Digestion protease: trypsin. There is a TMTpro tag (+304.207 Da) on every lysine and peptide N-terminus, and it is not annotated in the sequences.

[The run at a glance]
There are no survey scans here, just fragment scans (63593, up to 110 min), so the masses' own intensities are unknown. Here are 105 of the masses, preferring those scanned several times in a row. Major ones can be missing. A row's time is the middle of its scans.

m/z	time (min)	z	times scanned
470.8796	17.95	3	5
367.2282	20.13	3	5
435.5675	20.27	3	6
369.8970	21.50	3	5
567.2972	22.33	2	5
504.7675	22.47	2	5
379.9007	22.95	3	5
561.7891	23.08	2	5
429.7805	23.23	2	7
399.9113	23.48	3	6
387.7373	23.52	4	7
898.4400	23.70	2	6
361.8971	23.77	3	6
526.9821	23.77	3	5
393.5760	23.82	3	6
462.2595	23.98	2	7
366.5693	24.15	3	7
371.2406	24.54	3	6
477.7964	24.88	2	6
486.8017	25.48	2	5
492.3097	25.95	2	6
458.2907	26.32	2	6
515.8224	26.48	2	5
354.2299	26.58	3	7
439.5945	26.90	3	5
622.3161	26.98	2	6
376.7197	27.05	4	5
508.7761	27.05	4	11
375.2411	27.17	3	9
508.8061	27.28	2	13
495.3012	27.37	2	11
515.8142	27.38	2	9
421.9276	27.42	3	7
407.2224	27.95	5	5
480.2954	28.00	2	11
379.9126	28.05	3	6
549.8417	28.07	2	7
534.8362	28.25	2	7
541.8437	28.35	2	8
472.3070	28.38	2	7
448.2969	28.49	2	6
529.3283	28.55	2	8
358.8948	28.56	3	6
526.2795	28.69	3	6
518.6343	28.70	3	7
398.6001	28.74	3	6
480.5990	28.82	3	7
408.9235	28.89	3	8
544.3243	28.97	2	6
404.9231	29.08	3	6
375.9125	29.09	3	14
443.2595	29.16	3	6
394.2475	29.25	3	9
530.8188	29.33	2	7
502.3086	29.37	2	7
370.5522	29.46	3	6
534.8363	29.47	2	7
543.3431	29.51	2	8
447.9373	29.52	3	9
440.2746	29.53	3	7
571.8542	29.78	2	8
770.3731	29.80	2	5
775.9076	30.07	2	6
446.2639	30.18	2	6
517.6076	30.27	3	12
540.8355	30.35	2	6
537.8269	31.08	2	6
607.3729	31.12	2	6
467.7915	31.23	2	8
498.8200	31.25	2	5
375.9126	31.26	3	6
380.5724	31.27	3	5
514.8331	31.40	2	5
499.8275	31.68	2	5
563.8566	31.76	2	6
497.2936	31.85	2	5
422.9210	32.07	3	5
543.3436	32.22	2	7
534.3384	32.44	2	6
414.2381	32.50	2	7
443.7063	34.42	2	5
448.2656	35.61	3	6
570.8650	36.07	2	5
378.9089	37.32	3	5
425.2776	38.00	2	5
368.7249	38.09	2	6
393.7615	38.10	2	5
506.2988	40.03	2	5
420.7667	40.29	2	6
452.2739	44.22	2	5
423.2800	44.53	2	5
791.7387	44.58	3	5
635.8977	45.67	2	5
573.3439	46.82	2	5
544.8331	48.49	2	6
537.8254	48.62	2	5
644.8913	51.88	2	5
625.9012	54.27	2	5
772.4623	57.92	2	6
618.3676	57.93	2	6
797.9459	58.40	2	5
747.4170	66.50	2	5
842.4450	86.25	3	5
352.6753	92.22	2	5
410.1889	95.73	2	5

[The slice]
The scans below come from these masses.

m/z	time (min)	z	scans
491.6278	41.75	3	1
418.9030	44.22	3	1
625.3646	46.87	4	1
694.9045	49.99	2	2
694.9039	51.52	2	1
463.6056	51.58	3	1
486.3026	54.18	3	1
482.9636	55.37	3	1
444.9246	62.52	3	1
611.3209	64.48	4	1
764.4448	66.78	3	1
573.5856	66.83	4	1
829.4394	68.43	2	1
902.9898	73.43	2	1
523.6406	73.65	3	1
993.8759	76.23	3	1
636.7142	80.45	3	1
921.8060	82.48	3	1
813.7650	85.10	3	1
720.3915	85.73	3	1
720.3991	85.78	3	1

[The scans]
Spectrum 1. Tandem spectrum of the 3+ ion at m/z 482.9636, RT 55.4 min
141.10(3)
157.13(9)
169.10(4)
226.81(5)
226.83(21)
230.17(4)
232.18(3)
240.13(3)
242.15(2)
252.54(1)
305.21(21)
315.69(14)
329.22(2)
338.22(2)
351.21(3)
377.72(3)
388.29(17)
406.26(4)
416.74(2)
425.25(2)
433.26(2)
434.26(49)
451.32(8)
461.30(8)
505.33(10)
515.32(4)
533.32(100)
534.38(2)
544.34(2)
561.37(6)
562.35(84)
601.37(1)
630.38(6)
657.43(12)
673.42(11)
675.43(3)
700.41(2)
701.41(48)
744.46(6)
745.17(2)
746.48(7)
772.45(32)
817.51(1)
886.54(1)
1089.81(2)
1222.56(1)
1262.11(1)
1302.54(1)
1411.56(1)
Peak identities: {"b2": 533.32, "y2": 562.35, "b1": 434.26, "b4": 701.41, "b5": 772.45, "cleaved tag": 305.21, "y3-H2O": 657.43, "a4": 673.42, "a2": 505.33, "y1": 451.32, "y4": 746.48, "b3": 630.38, "a5": 744.46, "a1": 406.26, "internal-PA": 169.10, "b2-H2O": 515.32, "internal-PAA": 240.13, "y3": 675.43, "internal-PA-CO": 141.10, "y2-H2O": 544.34, "y3(2+)": 338.22, "y5": 817.51}
Candidates, best first:
#1 EVPAAIQ(-nh3)K [moderate]

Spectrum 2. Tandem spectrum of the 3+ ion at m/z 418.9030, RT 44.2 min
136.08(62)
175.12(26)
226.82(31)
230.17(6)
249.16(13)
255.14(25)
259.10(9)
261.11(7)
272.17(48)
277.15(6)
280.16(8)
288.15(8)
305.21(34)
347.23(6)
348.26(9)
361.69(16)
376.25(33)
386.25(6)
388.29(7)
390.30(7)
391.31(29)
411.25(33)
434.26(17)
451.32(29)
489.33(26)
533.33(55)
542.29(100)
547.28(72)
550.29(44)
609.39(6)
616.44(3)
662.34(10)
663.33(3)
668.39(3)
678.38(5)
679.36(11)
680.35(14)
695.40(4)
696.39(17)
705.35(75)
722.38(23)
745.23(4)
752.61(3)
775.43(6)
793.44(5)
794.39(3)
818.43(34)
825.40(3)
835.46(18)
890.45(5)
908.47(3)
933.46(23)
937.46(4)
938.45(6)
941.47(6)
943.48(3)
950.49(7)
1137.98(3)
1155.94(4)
Peak identities: {"y4-NH3": 542.29, "y5-NH3": 705.35, "imm Y": 136.08, "b2": 533.33, "y2": 272.17, "cleaved tag": 305.21, "y6-NH3": 818.43, "y3-NH3": 411.25, "y1": 175.12, "y2-NH3": 255.14, "y5": 722.38, "y6": 835.46, "b3": 696.39, "y5(2+)": 361.69, "internal-LY-CO": 249.16, "y4(2+)": 280.16, "internal-MR": 288.15, "internal-LY": 277.15, "b3-H2O": 678.38, "a3": 668.39}
Candidates, best first:
#1 DLYMRPR [strong]

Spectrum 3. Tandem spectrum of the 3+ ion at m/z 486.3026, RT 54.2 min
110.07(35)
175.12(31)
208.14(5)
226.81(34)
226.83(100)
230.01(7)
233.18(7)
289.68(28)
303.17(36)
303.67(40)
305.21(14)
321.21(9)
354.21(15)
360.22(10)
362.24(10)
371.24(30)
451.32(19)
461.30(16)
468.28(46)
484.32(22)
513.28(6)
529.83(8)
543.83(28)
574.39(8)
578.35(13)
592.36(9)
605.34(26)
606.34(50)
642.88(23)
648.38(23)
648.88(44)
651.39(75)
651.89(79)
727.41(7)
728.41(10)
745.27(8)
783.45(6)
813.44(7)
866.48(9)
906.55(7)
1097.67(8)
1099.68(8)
Peak identities: {"y1": 175.12, "y3": 371.24, "b7(2+)": 543.83, "y4": 484.32, "b2": 461.30, "y3-NH3": 354.21, "cleaved tag": 305.21, "b1": 362.24, "b8(2+)": 592.36, "y7-NH3": 866.48, "b3": 574.39, "y6": 727.41}
Candidates, best first:
#1 GVLRNELPVR [very strong]

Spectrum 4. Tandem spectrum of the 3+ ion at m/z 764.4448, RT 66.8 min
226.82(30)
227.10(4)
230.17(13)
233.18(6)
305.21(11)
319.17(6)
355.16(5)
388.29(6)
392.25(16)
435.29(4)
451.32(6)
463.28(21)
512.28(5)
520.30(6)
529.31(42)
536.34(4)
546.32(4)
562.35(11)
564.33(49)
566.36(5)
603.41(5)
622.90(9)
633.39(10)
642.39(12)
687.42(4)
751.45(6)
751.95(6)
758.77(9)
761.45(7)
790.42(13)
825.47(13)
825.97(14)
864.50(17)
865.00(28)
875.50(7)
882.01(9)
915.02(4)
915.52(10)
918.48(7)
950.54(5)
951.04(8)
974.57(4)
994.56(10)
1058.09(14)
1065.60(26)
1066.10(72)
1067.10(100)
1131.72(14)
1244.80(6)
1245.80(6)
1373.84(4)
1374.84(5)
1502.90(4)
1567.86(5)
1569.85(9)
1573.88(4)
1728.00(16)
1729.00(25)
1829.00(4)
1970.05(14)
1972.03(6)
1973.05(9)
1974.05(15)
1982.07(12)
Peak identities: {"b3": 564.33, "y5": 529.31, "y13(2+) 13C": 865.00, "y13 13C": 1729.00, "b2": 463.28, "y13(2+)": 864.50, "y13": 1728.00, "b1": 392.25, "b10(2+) 13C": 825.97, "y8": 1131.72, "b5": 790.42, "b10(2+)": 825.47, "y6": 642.39, "cleaved tag": 305.21, "y9(2+)": 622.90, "precursor-NH3(3+)": 758.77, "b11(2+)": 882.01, "y15(2+) 13C": 951.04, "b6": 918.48, "y11(2+) 13C": 751.95, "y11(2+)": 751.45, "y9 13C": 1245.80, "y3": 319.17, "y9": 1244.80, "y15(2+)": 950.54, "internal-PEQ": 355.16, "y8(2+)": 566.36, "y5-NH3": 512.28, "internal-LGK": 603.41, "y10 13C": 1374.84, "b3-H2O": 546.32, "y10(2+)": 687.42, "y10": 1373.84, "y14(2+)": 915.02, "a2": 435.29, "a3": 536.34}
Candidates, best first:
#1 SATPEQELGKLPLGSR [very strong]

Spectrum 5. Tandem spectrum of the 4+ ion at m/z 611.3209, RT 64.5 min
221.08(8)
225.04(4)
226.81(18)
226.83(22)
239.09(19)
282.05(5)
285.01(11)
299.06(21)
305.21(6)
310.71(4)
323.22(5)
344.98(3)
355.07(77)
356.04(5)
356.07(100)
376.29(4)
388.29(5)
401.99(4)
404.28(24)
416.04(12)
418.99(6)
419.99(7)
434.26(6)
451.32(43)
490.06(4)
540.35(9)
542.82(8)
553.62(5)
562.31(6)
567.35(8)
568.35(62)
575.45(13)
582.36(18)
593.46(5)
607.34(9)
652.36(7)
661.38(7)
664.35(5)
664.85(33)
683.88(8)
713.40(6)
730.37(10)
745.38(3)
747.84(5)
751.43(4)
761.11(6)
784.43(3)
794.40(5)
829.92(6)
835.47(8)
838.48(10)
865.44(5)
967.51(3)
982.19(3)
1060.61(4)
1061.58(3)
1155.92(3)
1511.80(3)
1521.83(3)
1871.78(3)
Peak identities: {"y1": 451.32, "b6(2+)": 664.85, "y2": 582.36, "b7(2+)": 730.37, "b5(2+)": 607.34, "b4(2+)": 542.82, "b1": 434.26, "cleaved tag": 305.21, "y3": 713.40, "b9(2+)": 829.92, "b10(2+)": 865.44, "b8(2+)": 794.40, "y4": 784.43}
Candidates, best first:
#1 EMSKEDMQAAMMK [very strong]

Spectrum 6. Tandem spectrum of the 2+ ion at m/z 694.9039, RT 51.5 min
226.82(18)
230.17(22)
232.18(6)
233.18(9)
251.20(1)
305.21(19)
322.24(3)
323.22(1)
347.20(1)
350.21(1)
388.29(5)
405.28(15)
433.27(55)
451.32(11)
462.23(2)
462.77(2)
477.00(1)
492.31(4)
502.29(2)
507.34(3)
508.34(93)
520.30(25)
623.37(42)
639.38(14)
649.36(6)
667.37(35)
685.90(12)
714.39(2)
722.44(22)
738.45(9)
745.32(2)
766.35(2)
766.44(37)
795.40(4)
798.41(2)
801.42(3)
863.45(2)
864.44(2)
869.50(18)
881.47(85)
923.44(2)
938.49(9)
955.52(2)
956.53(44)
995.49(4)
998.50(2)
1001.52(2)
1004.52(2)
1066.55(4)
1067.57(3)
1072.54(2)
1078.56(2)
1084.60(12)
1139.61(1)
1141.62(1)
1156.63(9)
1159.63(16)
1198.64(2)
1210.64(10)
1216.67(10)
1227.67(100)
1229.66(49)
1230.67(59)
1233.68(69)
Peak identities: {"y2": 508.34, "b5": 881.47, "b1": 433.27, "y6": 956.53, "y3": 623.37, "b4": 766.44, "b3": 667.37, "b2": 520.30, "y4": 722.44, "cleaved tag": 305.21, "y5": 869.50, "a1": 405.28, "a3": 639.38, "precursor-H2O(2+)": 685.90, "y1": 451.32, "b6": 938.49, "a4": 738.45, "b3-H2O": 649.36, "a2": 492.31, "b2-H2O": 502.29, "b5-NH3": 864.44, "b5-H2O": 863.45}
Candidates, best first:
#1 QSFVDGK [very strong]

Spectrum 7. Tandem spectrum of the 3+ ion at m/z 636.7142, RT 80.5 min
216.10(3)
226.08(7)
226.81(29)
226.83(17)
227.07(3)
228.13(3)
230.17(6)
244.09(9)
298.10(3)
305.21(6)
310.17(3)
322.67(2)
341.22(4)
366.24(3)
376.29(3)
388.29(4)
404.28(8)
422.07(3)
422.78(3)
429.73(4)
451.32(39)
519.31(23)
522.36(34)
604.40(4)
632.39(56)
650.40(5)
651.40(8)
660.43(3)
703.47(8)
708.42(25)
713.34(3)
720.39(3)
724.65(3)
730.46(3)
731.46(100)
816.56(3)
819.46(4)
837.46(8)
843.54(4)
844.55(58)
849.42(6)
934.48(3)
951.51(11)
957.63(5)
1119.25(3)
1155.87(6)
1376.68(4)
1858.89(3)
Peak identities: {"b4": 731.46, "b5": 844.55, "b3": 632.39, "y1": 451.32, "y2": 522.36, "y4": 708.42, "b2": 519.31, "y6": 951.51, "internal-NE": 244.09, "y5": 837.46, "b1": 404.28, "y3": 651.40, "a4": 703.47, "internal-NE-H2O": 226.08, "cleaved tag": 305.21, "b6": 957.63, "internal-LIN": 341.22, "a3": 604.40, "y5-H2O": 819.46, "internal-NE-CO": 216.10, "internal-IN": 228.13, "a1": 376.29, "y6-NH3": 934.48}
Candidates, best first:
#1 VDLVLINEGEAK [very strong]

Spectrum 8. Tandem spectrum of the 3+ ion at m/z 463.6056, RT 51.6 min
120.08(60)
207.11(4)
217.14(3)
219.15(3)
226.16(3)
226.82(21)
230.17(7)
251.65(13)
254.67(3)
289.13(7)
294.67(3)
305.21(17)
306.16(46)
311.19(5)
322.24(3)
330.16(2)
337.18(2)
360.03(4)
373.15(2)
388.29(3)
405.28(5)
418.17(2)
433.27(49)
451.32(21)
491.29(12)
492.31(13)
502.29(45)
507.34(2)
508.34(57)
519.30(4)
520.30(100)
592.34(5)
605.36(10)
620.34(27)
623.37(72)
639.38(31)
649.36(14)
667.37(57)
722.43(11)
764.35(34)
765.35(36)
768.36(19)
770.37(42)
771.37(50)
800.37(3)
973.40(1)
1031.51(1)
The same neutral mass as scan 6, in a different charge state and at about the same time. Shared peaks include scan 6's b1, b2, b3, y1, y2, y3 and y4.
Peak identities: {"b2": 520.30, "y3": 623.37, "imm F": 120.08, "b3": 667.37, "y2": 508.34, "b1": 433.27, "b2-H2O": 502.29, "a3": 639.38, "y1": 451.32, "cleaved tag": 305.21, "b3-H2O": 649.36, "a2": 492.31, "y4": 722.43, "y3-H2O": 605.36, "a1": 405.28, "y1(2+)": 226.16, "y2(2+)": 254.67}
Candidates, best first:
#1 QSFVDGK [very strong]

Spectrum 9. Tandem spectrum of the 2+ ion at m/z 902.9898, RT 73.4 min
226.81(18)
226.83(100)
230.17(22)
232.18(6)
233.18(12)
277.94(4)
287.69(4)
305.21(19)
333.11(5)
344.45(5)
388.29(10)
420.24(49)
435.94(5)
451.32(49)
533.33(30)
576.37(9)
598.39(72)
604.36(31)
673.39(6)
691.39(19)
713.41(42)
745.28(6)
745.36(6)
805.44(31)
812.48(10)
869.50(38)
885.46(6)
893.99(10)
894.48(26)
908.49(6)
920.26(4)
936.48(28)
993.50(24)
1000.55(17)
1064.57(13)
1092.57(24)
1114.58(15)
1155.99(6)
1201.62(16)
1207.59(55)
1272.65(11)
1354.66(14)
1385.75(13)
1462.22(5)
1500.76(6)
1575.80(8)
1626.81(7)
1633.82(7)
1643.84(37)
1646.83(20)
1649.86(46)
Peak identities: {"y2": 598.39, "b9": 1207.59, "b1": 420.24, "y1": 451.32, "y3": 713.41, "y5": 869.50, "b5": 805.44, "b3": 604.36, "b2": 533.33, "b6": 936.48, "precursor-NH3(2+)": 894.48, "b7": 993.50, "b8": 1092.57, "b4": 691.39, "cleaved tag": 305.21, "y6": 1000.55, "y8": 1201.62, "y7": 1114.58, "b10": 1354.66, "a8": 1064.57, "y10": 1385.75, "y9": 1272.65, "precursor-H2O(2+)": 893.99, "y4": 812.48, "a3": 576.37, "a6": 908.49, "b4-H2O": 673.39}
Candidates, best first:
#1 DLASNMGVDFK [very strong]

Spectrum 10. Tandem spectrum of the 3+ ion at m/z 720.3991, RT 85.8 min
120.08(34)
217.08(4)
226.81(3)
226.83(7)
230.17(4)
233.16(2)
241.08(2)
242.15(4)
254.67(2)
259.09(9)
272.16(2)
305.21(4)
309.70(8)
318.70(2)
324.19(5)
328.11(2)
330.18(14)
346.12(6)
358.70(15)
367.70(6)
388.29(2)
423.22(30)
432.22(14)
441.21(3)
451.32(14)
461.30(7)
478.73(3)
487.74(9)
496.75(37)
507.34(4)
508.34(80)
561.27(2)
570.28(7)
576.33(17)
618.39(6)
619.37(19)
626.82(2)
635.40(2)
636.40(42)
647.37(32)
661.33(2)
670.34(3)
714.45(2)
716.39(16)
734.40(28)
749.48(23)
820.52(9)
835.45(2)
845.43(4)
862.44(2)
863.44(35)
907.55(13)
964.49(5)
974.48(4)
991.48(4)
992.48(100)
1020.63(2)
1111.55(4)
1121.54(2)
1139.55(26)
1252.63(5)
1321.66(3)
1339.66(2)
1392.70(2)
Peak identities: {"b7": 992.48, "y2": 508.34, "y3": 636.40, "b6": 863.44, "imm F": 120.08, "b4": 647.37, "b5": 734.40, "b8": 1139.55, "y4": 749.48, "y3-NH3": 619.37, "b3": 576.33, "b5-H2O": 716.39, "y1": 451.32, "y6": 907.55, "internal-EE": 259.09, "y5": 820.52, "b2": 461.30, "y3-H2O": 618.39, "internal-SEE": 346.12, "b9": 1252.63, "a7": 964.49, "b6-H2O": 845.43, "internal-SE": 217.08, "a8": 1111.55, "internal-LQ": 242.15, "cleaved tag": 305.21, "b7-H2O": 974.48, "b10-H2O": 1321.66, "b8-H2O": 1121.54, "y7": 1020.63, "internal-SEE-H2O": 328.11, "internal-EE-H2O": 241.08, "b11-H2O": 1392.70, "y2(2+)": 254.67, "y3(2+)": 318.70, "a6": 835.45, "internal-LSA": 272.16, "b10": 1339.66}
Candidates, best first:
#1 GVDASEEFLSALQGK [very strong]

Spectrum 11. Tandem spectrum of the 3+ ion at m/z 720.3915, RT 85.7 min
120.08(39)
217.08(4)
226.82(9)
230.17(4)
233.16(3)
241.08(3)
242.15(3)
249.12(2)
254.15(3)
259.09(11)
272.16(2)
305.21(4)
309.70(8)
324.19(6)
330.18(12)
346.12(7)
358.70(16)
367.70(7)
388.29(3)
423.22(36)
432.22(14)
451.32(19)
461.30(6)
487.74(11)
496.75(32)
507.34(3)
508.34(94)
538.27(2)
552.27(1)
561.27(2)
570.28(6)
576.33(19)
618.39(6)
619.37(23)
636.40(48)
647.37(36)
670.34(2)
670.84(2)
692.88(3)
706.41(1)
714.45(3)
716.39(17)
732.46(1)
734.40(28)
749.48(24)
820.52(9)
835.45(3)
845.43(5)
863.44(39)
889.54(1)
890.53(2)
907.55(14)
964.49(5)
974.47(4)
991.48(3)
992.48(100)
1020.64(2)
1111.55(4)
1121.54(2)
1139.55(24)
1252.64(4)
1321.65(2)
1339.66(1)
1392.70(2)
Same precursor as scan 10 and at about the same time. Recurring here: that scan's b10, y1, y2, y3, y4, y5, y6 and y7.
Peak identities: {"b7": 992.48, "y2": 508.34, "y3": 636.40, "b6": 863.44, "imm F": 120.08, "b4": 647.37, "b5": 734.40, "b8": 1139.55, "y4": 749.48, "y3-NH3": 619.37, "b3": 576.33, "y1": 451.32, "b5-H2O": 716.39, "y6": 907.55, "internal-EE": 259.09, "y5": 820.52, "internal-SEE": 346.12, "b2": 461.30, "y3-H2O": 618.39, "a7": 964.49, "b6-H2O": 845.43, "b7-H2O": 974.47, "cleaved tag": 305.21, "internal-SE": 217.08, "b9": 1252.64, "a8": 1111.55, "internal-LQ": 242.15, "internal-EE-H2O": 241.08, "a6": 835.45, "internal-LSA-H2O": 254.15, "internal-LSA": 272.16, "y6-NH3": 890.53, "b10-H2O": 1321.65, "b8-H2O": 1121.54, "y7": 1020.64, "b11-H2O": 1392.70, "b10": 1339.66, "y4-NH3": 732.46, "y6-H2O": 889.54, "a5": 706.41}
Candidates, best first:
#1 GVDASEEFLSALQGK [strong]

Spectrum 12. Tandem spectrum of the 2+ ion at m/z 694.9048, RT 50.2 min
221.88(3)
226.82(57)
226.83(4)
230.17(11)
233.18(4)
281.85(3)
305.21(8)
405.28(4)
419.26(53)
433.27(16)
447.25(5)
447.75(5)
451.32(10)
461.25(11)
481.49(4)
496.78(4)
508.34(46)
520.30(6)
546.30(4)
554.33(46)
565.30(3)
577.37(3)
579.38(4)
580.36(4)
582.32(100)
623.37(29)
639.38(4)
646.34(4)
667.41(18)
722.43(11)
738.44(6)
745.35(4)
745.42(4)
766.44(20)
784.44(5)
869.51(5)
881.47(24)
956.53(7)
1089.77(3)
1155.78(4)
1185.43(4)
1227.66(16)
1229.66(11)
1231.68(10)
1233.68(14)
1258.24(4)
The same neutral mass as scan 8, in a different charge state. Shared peaks include scan 8's b1, b2, y1, y2, y3 and y4.
Peak identities: {"y2": 508.34, "y3": 623.37, "b5": 881.47, "b4": 766.44, "b1": 433.27, "y4": 722.43, "y1": 451.32, "cleaved tag": 305.21, "y6": 956.53, "b2": 520.30, "a4": 738.44, "y5": 869.51, "a3": 639.38, "a1": 405.28}
Candidates, best first:
#1 QSFVDGK [very strong]

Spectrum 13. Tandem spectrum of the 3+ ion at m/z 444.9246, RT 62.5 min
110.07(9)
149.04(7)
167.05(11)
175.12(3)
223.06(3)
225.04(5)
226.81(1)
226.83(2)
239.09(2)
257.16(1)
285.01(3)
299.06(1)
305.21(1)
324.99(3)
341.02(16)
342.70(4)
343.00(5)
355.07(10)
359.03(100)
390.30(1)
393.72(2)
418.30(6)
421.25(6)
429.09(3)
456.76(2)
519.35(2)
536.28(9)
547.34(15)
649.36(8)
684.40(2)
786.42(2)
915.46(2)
Peak identities: {"b2": 547.34, "imm H": 110.07, "y4": 536.28, "y5": 649.36, "y3": 421.25, "b1": 418.30, "b3(2+)": 342.70, "y1": 175.12, "y6": 786.42, "b5(2+)": 456.76, "y7": 915.46, "y6(2+)": 393.72, "b3": 684.40, "a2": 519.35, "y2-NH3": 257.16, "a1": 390.30, "cleaved tag": 305.21}
Candidates, best first:
#1 LQ(deam)HIDFVR [very strong]

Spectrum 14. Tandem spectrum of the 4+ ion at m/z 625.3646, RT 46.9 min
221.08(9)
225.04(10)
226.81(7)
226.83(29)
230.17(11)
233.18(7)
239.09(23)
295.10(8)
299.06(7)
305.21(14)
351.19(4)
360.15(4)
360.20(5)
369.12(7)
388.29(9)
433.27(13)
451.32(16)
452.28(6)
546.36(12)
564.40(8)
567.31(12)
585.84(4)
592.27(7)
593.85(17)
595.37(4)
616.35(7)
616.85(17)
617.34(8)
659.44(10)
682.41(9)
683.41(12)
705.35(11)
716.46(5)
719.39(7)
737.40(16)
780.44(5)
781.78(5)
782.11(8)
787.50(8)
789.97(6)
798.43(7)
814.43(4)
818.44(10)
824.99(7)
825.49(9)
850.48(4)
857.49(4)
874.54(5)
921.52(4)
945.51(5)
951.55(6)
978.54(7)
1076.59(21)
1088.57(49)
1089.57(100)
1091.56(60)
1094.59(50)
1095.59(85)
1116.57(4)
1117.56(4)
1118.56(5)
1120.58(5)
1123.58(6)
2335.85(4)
Peak identities: {"b4": 737.40, "y1": 451.32, "cleaved tag": 305.21, "y10(2+) 13C": 825.49, "y2": 564.40, "b7": 978.54, "b4-H2O": 719.39, "y10(2+)": 824.99, "y6": 951.55, "b6": 921.52, "b5": 850.48}
Candidates, best first:
#1 TETTIAGHKDNSALK [strong]

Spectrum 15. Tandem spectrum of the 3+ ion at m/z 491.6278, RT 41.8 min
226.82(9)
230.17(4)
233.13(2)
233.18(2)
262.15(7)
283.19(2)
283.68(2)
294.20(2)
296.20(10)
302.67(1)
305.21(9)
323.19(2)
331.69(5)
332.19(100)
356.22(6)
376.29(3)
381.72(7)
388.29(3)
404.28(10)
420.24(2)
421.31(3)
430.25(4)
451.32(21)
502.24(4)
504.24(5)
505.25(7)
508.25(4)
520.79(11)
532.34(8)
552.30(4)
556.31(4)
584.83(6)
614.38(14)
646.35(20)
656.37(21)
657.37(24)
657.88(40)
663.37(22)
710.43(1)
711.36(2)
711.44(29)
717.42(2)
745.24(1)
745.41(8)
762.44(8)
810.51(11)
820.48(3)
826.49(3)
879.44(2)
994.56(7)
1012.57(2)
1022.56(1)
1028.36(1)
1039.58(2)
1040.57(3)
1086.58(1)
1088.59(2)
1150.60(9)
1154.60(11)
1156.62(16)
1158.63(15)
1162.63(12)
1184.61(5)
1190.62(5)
Peak identities: {"b3(2+)": 332.19, "y3": 711.44, "b3": 663.37, "y1": 451.32, "b3-NH3": 646.35, "y2": 614.38, "y4": 810.51, "cleaved tag": 305.21, "b4-NH3": 745.41, "b4": 762.44, "b4(2+)": 381.72, "a6": 994.56, "y3(2+)": 356.22, "b5(2+)": 430.25, "b3-H2O(2+)": 323.19, "y6": 1012.57, "b6": 1022.56}
Candidates, best first:
#1 RSDVPYK [very strong]

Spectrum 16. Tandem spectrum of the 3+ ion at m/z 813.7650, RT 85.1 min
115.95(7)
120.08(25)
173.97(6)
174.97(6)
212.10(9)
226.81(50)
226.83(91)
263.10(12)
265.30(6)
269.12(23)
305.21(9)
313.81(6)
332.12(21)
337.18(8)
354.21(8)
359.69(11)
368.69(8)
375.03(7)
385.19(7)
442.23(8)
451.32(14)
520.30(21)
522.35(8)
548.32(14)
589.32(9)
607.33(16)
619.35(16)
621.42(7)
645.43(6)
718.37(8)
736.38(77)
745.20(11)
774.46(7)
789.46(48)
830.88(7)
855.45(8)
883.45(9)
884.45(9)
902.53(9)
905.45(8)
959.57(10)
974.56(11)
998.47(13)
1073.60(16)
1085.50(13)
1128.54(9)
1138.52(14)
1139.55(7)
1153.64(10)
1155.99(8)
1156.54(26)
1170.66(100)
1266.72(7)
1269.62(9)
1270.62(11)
Peak identities: {"y11": 1170.66, "b4": 736.38, "y7": 789.46, "b8": 1156.54, "imm F": 120.08, "internal-PNG": 269.12, "b2": 520.30, "y10": 1073.60, "y5": 619.35, "b3": 607.33, "y4": 548.32, "b8-H2O": 1138.52, "b6": 998.47, "b7": 1085.50, "internal-FD": 263.10, "b9 13C": 1270.62, "y11-NH3": 1153.64, "y9": 959.57, "b5 13C": 884.45, "b5": 883.45, "cleaved tag": 305.21, "b9": 1269.62, "internal-PN": 212.10, "a8": 1128.54, "b3-H2O": 589.32, "b4-H2O": 718.37, "a5": 855.45, "y12-NH3": 1266.72}
Candidates, best first:
#1 SQSEFDSALPNGIGLAPYLR [very strong]

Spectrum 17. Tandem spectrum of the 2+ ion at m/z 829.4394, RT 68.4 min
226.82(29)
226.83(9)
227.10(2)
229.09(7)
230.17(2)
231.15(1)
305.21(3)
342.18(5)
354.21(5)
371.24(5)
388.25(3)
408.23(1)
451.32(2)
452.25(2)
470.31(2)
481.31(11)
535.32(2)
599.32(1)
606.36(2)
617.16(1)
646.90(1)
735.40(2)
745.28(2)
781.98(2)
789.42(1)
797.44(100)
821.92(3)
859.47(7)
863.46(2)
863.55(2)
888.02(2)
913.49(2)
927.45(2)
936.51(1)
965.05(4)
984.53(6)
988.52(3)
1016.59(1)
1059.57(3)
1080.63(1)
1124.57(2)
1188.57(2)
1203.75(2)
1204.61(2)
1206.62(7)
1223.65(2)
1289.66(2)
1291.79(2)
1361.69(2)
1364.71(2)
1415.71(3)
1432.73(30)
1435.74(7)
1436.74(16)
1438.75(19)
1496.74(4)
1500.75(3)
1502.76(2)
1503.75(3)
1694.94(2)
Peak identities: {"precursor-CH4SO(2+)": 797.44, "y10": 1206.62, "y7": 859.47, "y3": 371.24, "y3-NH3": 354.21, "y9": 1059.57, "y8": 988.52, "cleaved tag": 305.21, "b1": 452.25, "b5-CH4SO": 863.46, "y4": 470.31, "b3-CH4SO": 606.36, "b7-CH4SO": 1124.57, "b7": 1188.57, "b4-CH4SO": 735.40, "b2-CH4SO": 535.32, "b5": 927.45, "b2": 599.32}
Candidates, best first:
#1 M(ox)FAEQFNVPVR [strong]

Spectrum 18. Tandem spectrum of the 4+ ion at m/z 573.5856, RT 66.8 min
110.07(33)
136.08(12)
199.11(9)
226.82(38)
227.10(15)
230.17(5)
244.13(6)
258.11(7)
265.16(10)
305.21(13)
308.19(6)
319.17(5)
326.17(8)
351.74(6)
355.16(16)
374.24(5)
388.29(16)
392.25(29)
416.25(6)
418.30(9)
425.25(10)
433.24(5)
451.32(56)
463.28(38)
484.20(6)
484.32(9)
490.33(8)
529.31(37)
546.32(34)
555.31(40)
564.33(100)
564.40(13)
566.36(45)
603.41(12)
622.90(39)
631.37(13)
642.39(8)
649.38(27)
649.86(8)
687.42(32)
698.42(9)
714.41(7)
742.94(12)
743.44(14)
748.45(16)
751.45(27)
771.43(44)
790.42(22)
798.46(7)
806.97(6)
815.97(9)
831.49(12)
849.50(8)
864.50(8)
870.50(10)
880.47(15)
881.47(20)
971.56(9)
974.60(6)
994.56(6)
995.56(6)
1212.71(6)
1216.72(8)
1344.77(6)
The same neutral mass as scan 4, at another charge and at about the same time. The peaks in common include scan 4's y3, y5, y6, y8(2+), y9(2+), y10(2+), y11(2+) and y13(2+).
Peak identities: {"b3": 564.33, "y8(2+)": 566.36, "y9(2+)": 622.90, "b2": 463.28, "y5": 529.31, "b3-H2O": 546.32, "y10(2+)": 687.42, "b1": 392.25, "y11(2+)": 751.45, "b5": 790.42, "internal-PEQ": 355.16, "internal-PE": 227.10, "y11-NH3(2+) 13C": 743.44, "cleaved tag": 305.21, "internal-LGK": 603.41, "y11-NH3(2+)": 742.94, "y5(2+)": 265.16, "y12(2+)": 815.97, "internal-TP": 199.11, "internal-GK": 490.33, "y13(2+)": 864.50, "y6": 642.39, "internal-EQ": 258.11, "y12-H2O(2+)": 806.97, "internal-PEQE": 484.20, "y3": 319.17}
Candidates, best first:
#1 SATPEQELGKLPLGSR [very strong]

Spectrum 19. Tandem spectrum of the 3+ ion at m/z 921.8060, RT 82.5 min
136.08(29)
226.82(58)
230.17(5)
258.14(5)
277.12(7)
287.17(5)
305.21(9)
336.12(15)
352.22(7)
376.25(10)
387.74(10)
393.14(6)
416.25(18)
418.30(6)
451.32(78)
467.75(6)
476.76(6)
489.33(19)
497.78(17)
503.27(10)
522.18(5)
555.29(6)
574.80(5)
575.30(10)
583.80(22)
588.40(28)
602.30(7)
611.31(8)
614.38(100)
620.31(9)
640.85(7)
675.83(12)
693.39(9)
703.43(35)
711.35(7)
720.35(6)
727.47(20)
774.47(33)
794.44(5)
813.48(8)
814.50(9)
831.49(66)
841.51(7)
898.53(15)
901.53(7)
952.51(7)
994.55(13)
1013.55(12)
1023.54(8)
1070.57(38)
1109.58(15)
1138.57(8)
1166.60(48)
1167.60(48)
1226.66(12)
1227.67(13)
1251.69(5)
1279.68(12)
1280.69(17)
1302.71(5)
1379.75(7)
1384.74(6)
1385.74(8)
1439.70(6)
Peak identities: {"y2": 614.38, "y1": 451.32, "imm Y": 136.08, "y3": 727.47, "b2": 489.33, "cleaved tag": 305.21, "b4": 693.39, "y4": 814.50, "b8": 1023.54, "b9": 1138.57, "b7": 952.51, "y5": 901.53, "b12": 1439.70, "b1": 418.30, "b5": 794.44}
Candidates, best first:
#1 LAGM(ox)TGTADTEAFEFSSIYK [very strong]

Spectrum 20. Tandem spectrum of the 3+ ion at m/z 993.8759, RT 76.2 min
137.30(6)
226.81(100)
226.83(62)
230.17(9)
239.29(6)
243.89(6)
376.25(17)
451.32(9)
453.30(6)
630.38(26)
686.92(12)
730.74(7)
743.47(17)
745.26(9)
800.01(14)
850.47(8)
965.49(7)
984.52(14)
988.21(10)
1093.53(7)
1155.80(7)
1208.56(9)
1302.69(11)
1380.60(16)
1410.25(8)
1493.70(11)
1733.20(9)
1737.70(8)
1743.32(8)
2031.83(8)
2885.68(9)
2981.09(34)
Peak identities: {"b7(2+)": 630.38, "b1": 376.25, "b9(2+)": 743.47, "y13": 1380.60, "b10(2+)": 800.01, "b8(2+)": 686.92, "y14": 1493.70, "y11": 1208.56, "y10": 1093.53, "b3(2+)": 453.30}
Candidates, best first:
#1 APKPGAELLLGDDESINATMTAR at M+1 [strong]

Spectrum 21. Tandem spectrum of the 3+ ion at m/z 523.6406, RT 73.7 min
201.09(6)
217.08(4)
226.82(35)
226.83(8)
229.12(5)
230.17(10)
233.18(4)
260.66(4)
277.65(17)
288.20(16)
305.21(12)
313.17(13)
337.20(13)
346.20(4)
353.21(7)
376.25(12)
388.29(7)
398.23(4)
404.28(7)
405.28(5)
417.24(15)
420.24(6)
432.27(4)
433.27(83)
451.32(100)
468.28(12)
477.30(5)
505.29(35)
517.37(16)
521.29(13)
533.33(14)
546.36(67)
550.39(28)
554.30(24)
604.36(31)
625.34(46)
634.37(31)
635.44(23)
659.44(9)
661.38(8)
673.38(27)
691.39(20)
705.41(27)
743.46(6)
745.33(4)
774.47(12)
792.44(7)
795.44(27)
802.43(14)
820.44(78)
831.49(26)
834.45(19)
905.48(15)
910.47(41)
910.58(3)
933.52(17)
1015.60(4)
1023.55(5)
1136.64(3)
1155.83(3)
Peak identities: {"b1": 433.27, "b2": 546.36, "y5": 625.34, "y8": 910.47, "y7": 795.44, "b5": 831.49, "y4": 554.30, "y4(2+)": 277.65, "y2": 288.20, "y3": 417.24, "y5(2+)": 313.17, "cleaved tag": 305.21, "b4": 774.47, "b3": 659.44, "a1": 405.28, "y9": 1023.55, "b7": 1015.60, "y7(2+)": 398.23, "y10": 1136.64}
Candidates, best first:
#1 QLIDGIAHELR [very strong]
Apparently also in the isolation window: DTLAEALVK, 3+, precursor 523.32. Ions: y1 451.32, b2 521.29, y2 550.39, b3 634.37, b4 705.41, b5 834.45, b6 905.48

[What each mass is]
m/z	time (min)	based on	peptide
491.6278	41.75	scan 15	RSDVPYK
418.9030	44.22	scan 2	DLYMRPR
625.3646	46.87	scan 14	TETTIAGHKDNSALK
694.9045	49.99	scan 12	QSFVDGK
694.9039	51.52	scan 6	QSFVDGK
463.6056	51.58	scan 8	QSFVDGK
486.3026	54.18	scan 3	GVLRNELPVR
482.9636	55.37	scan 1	EVPAAIQ(-nh3)K (uncertain)
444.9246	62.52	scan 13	LQ(deam)HIDFVR
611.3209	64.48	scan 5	EMSKEDMQAAMMK
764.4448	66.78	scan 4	SATPEQELGKLPLGSR
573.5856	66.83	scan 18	SATPEQELGKLPLGSR
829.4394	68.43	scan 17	M(ox)FAEQFNVPVR
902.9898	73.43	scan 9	DLASNMGVDFK
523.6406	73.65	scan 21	QLIDGIAHELR
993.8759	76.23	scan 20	APKPGAELLLGDDESINATMTAR at M+1
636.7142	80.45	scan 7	VDLVLINEGEAK
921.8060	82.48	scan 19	LAGM(ox)TGTADTEAFEFSSIYK
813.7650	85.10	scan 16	SQSEFDSALPNGIGLAPYLR
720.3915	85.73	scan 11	GVDASEEFLSALQGK
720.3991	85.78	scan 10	GVDASEEFLSALQGK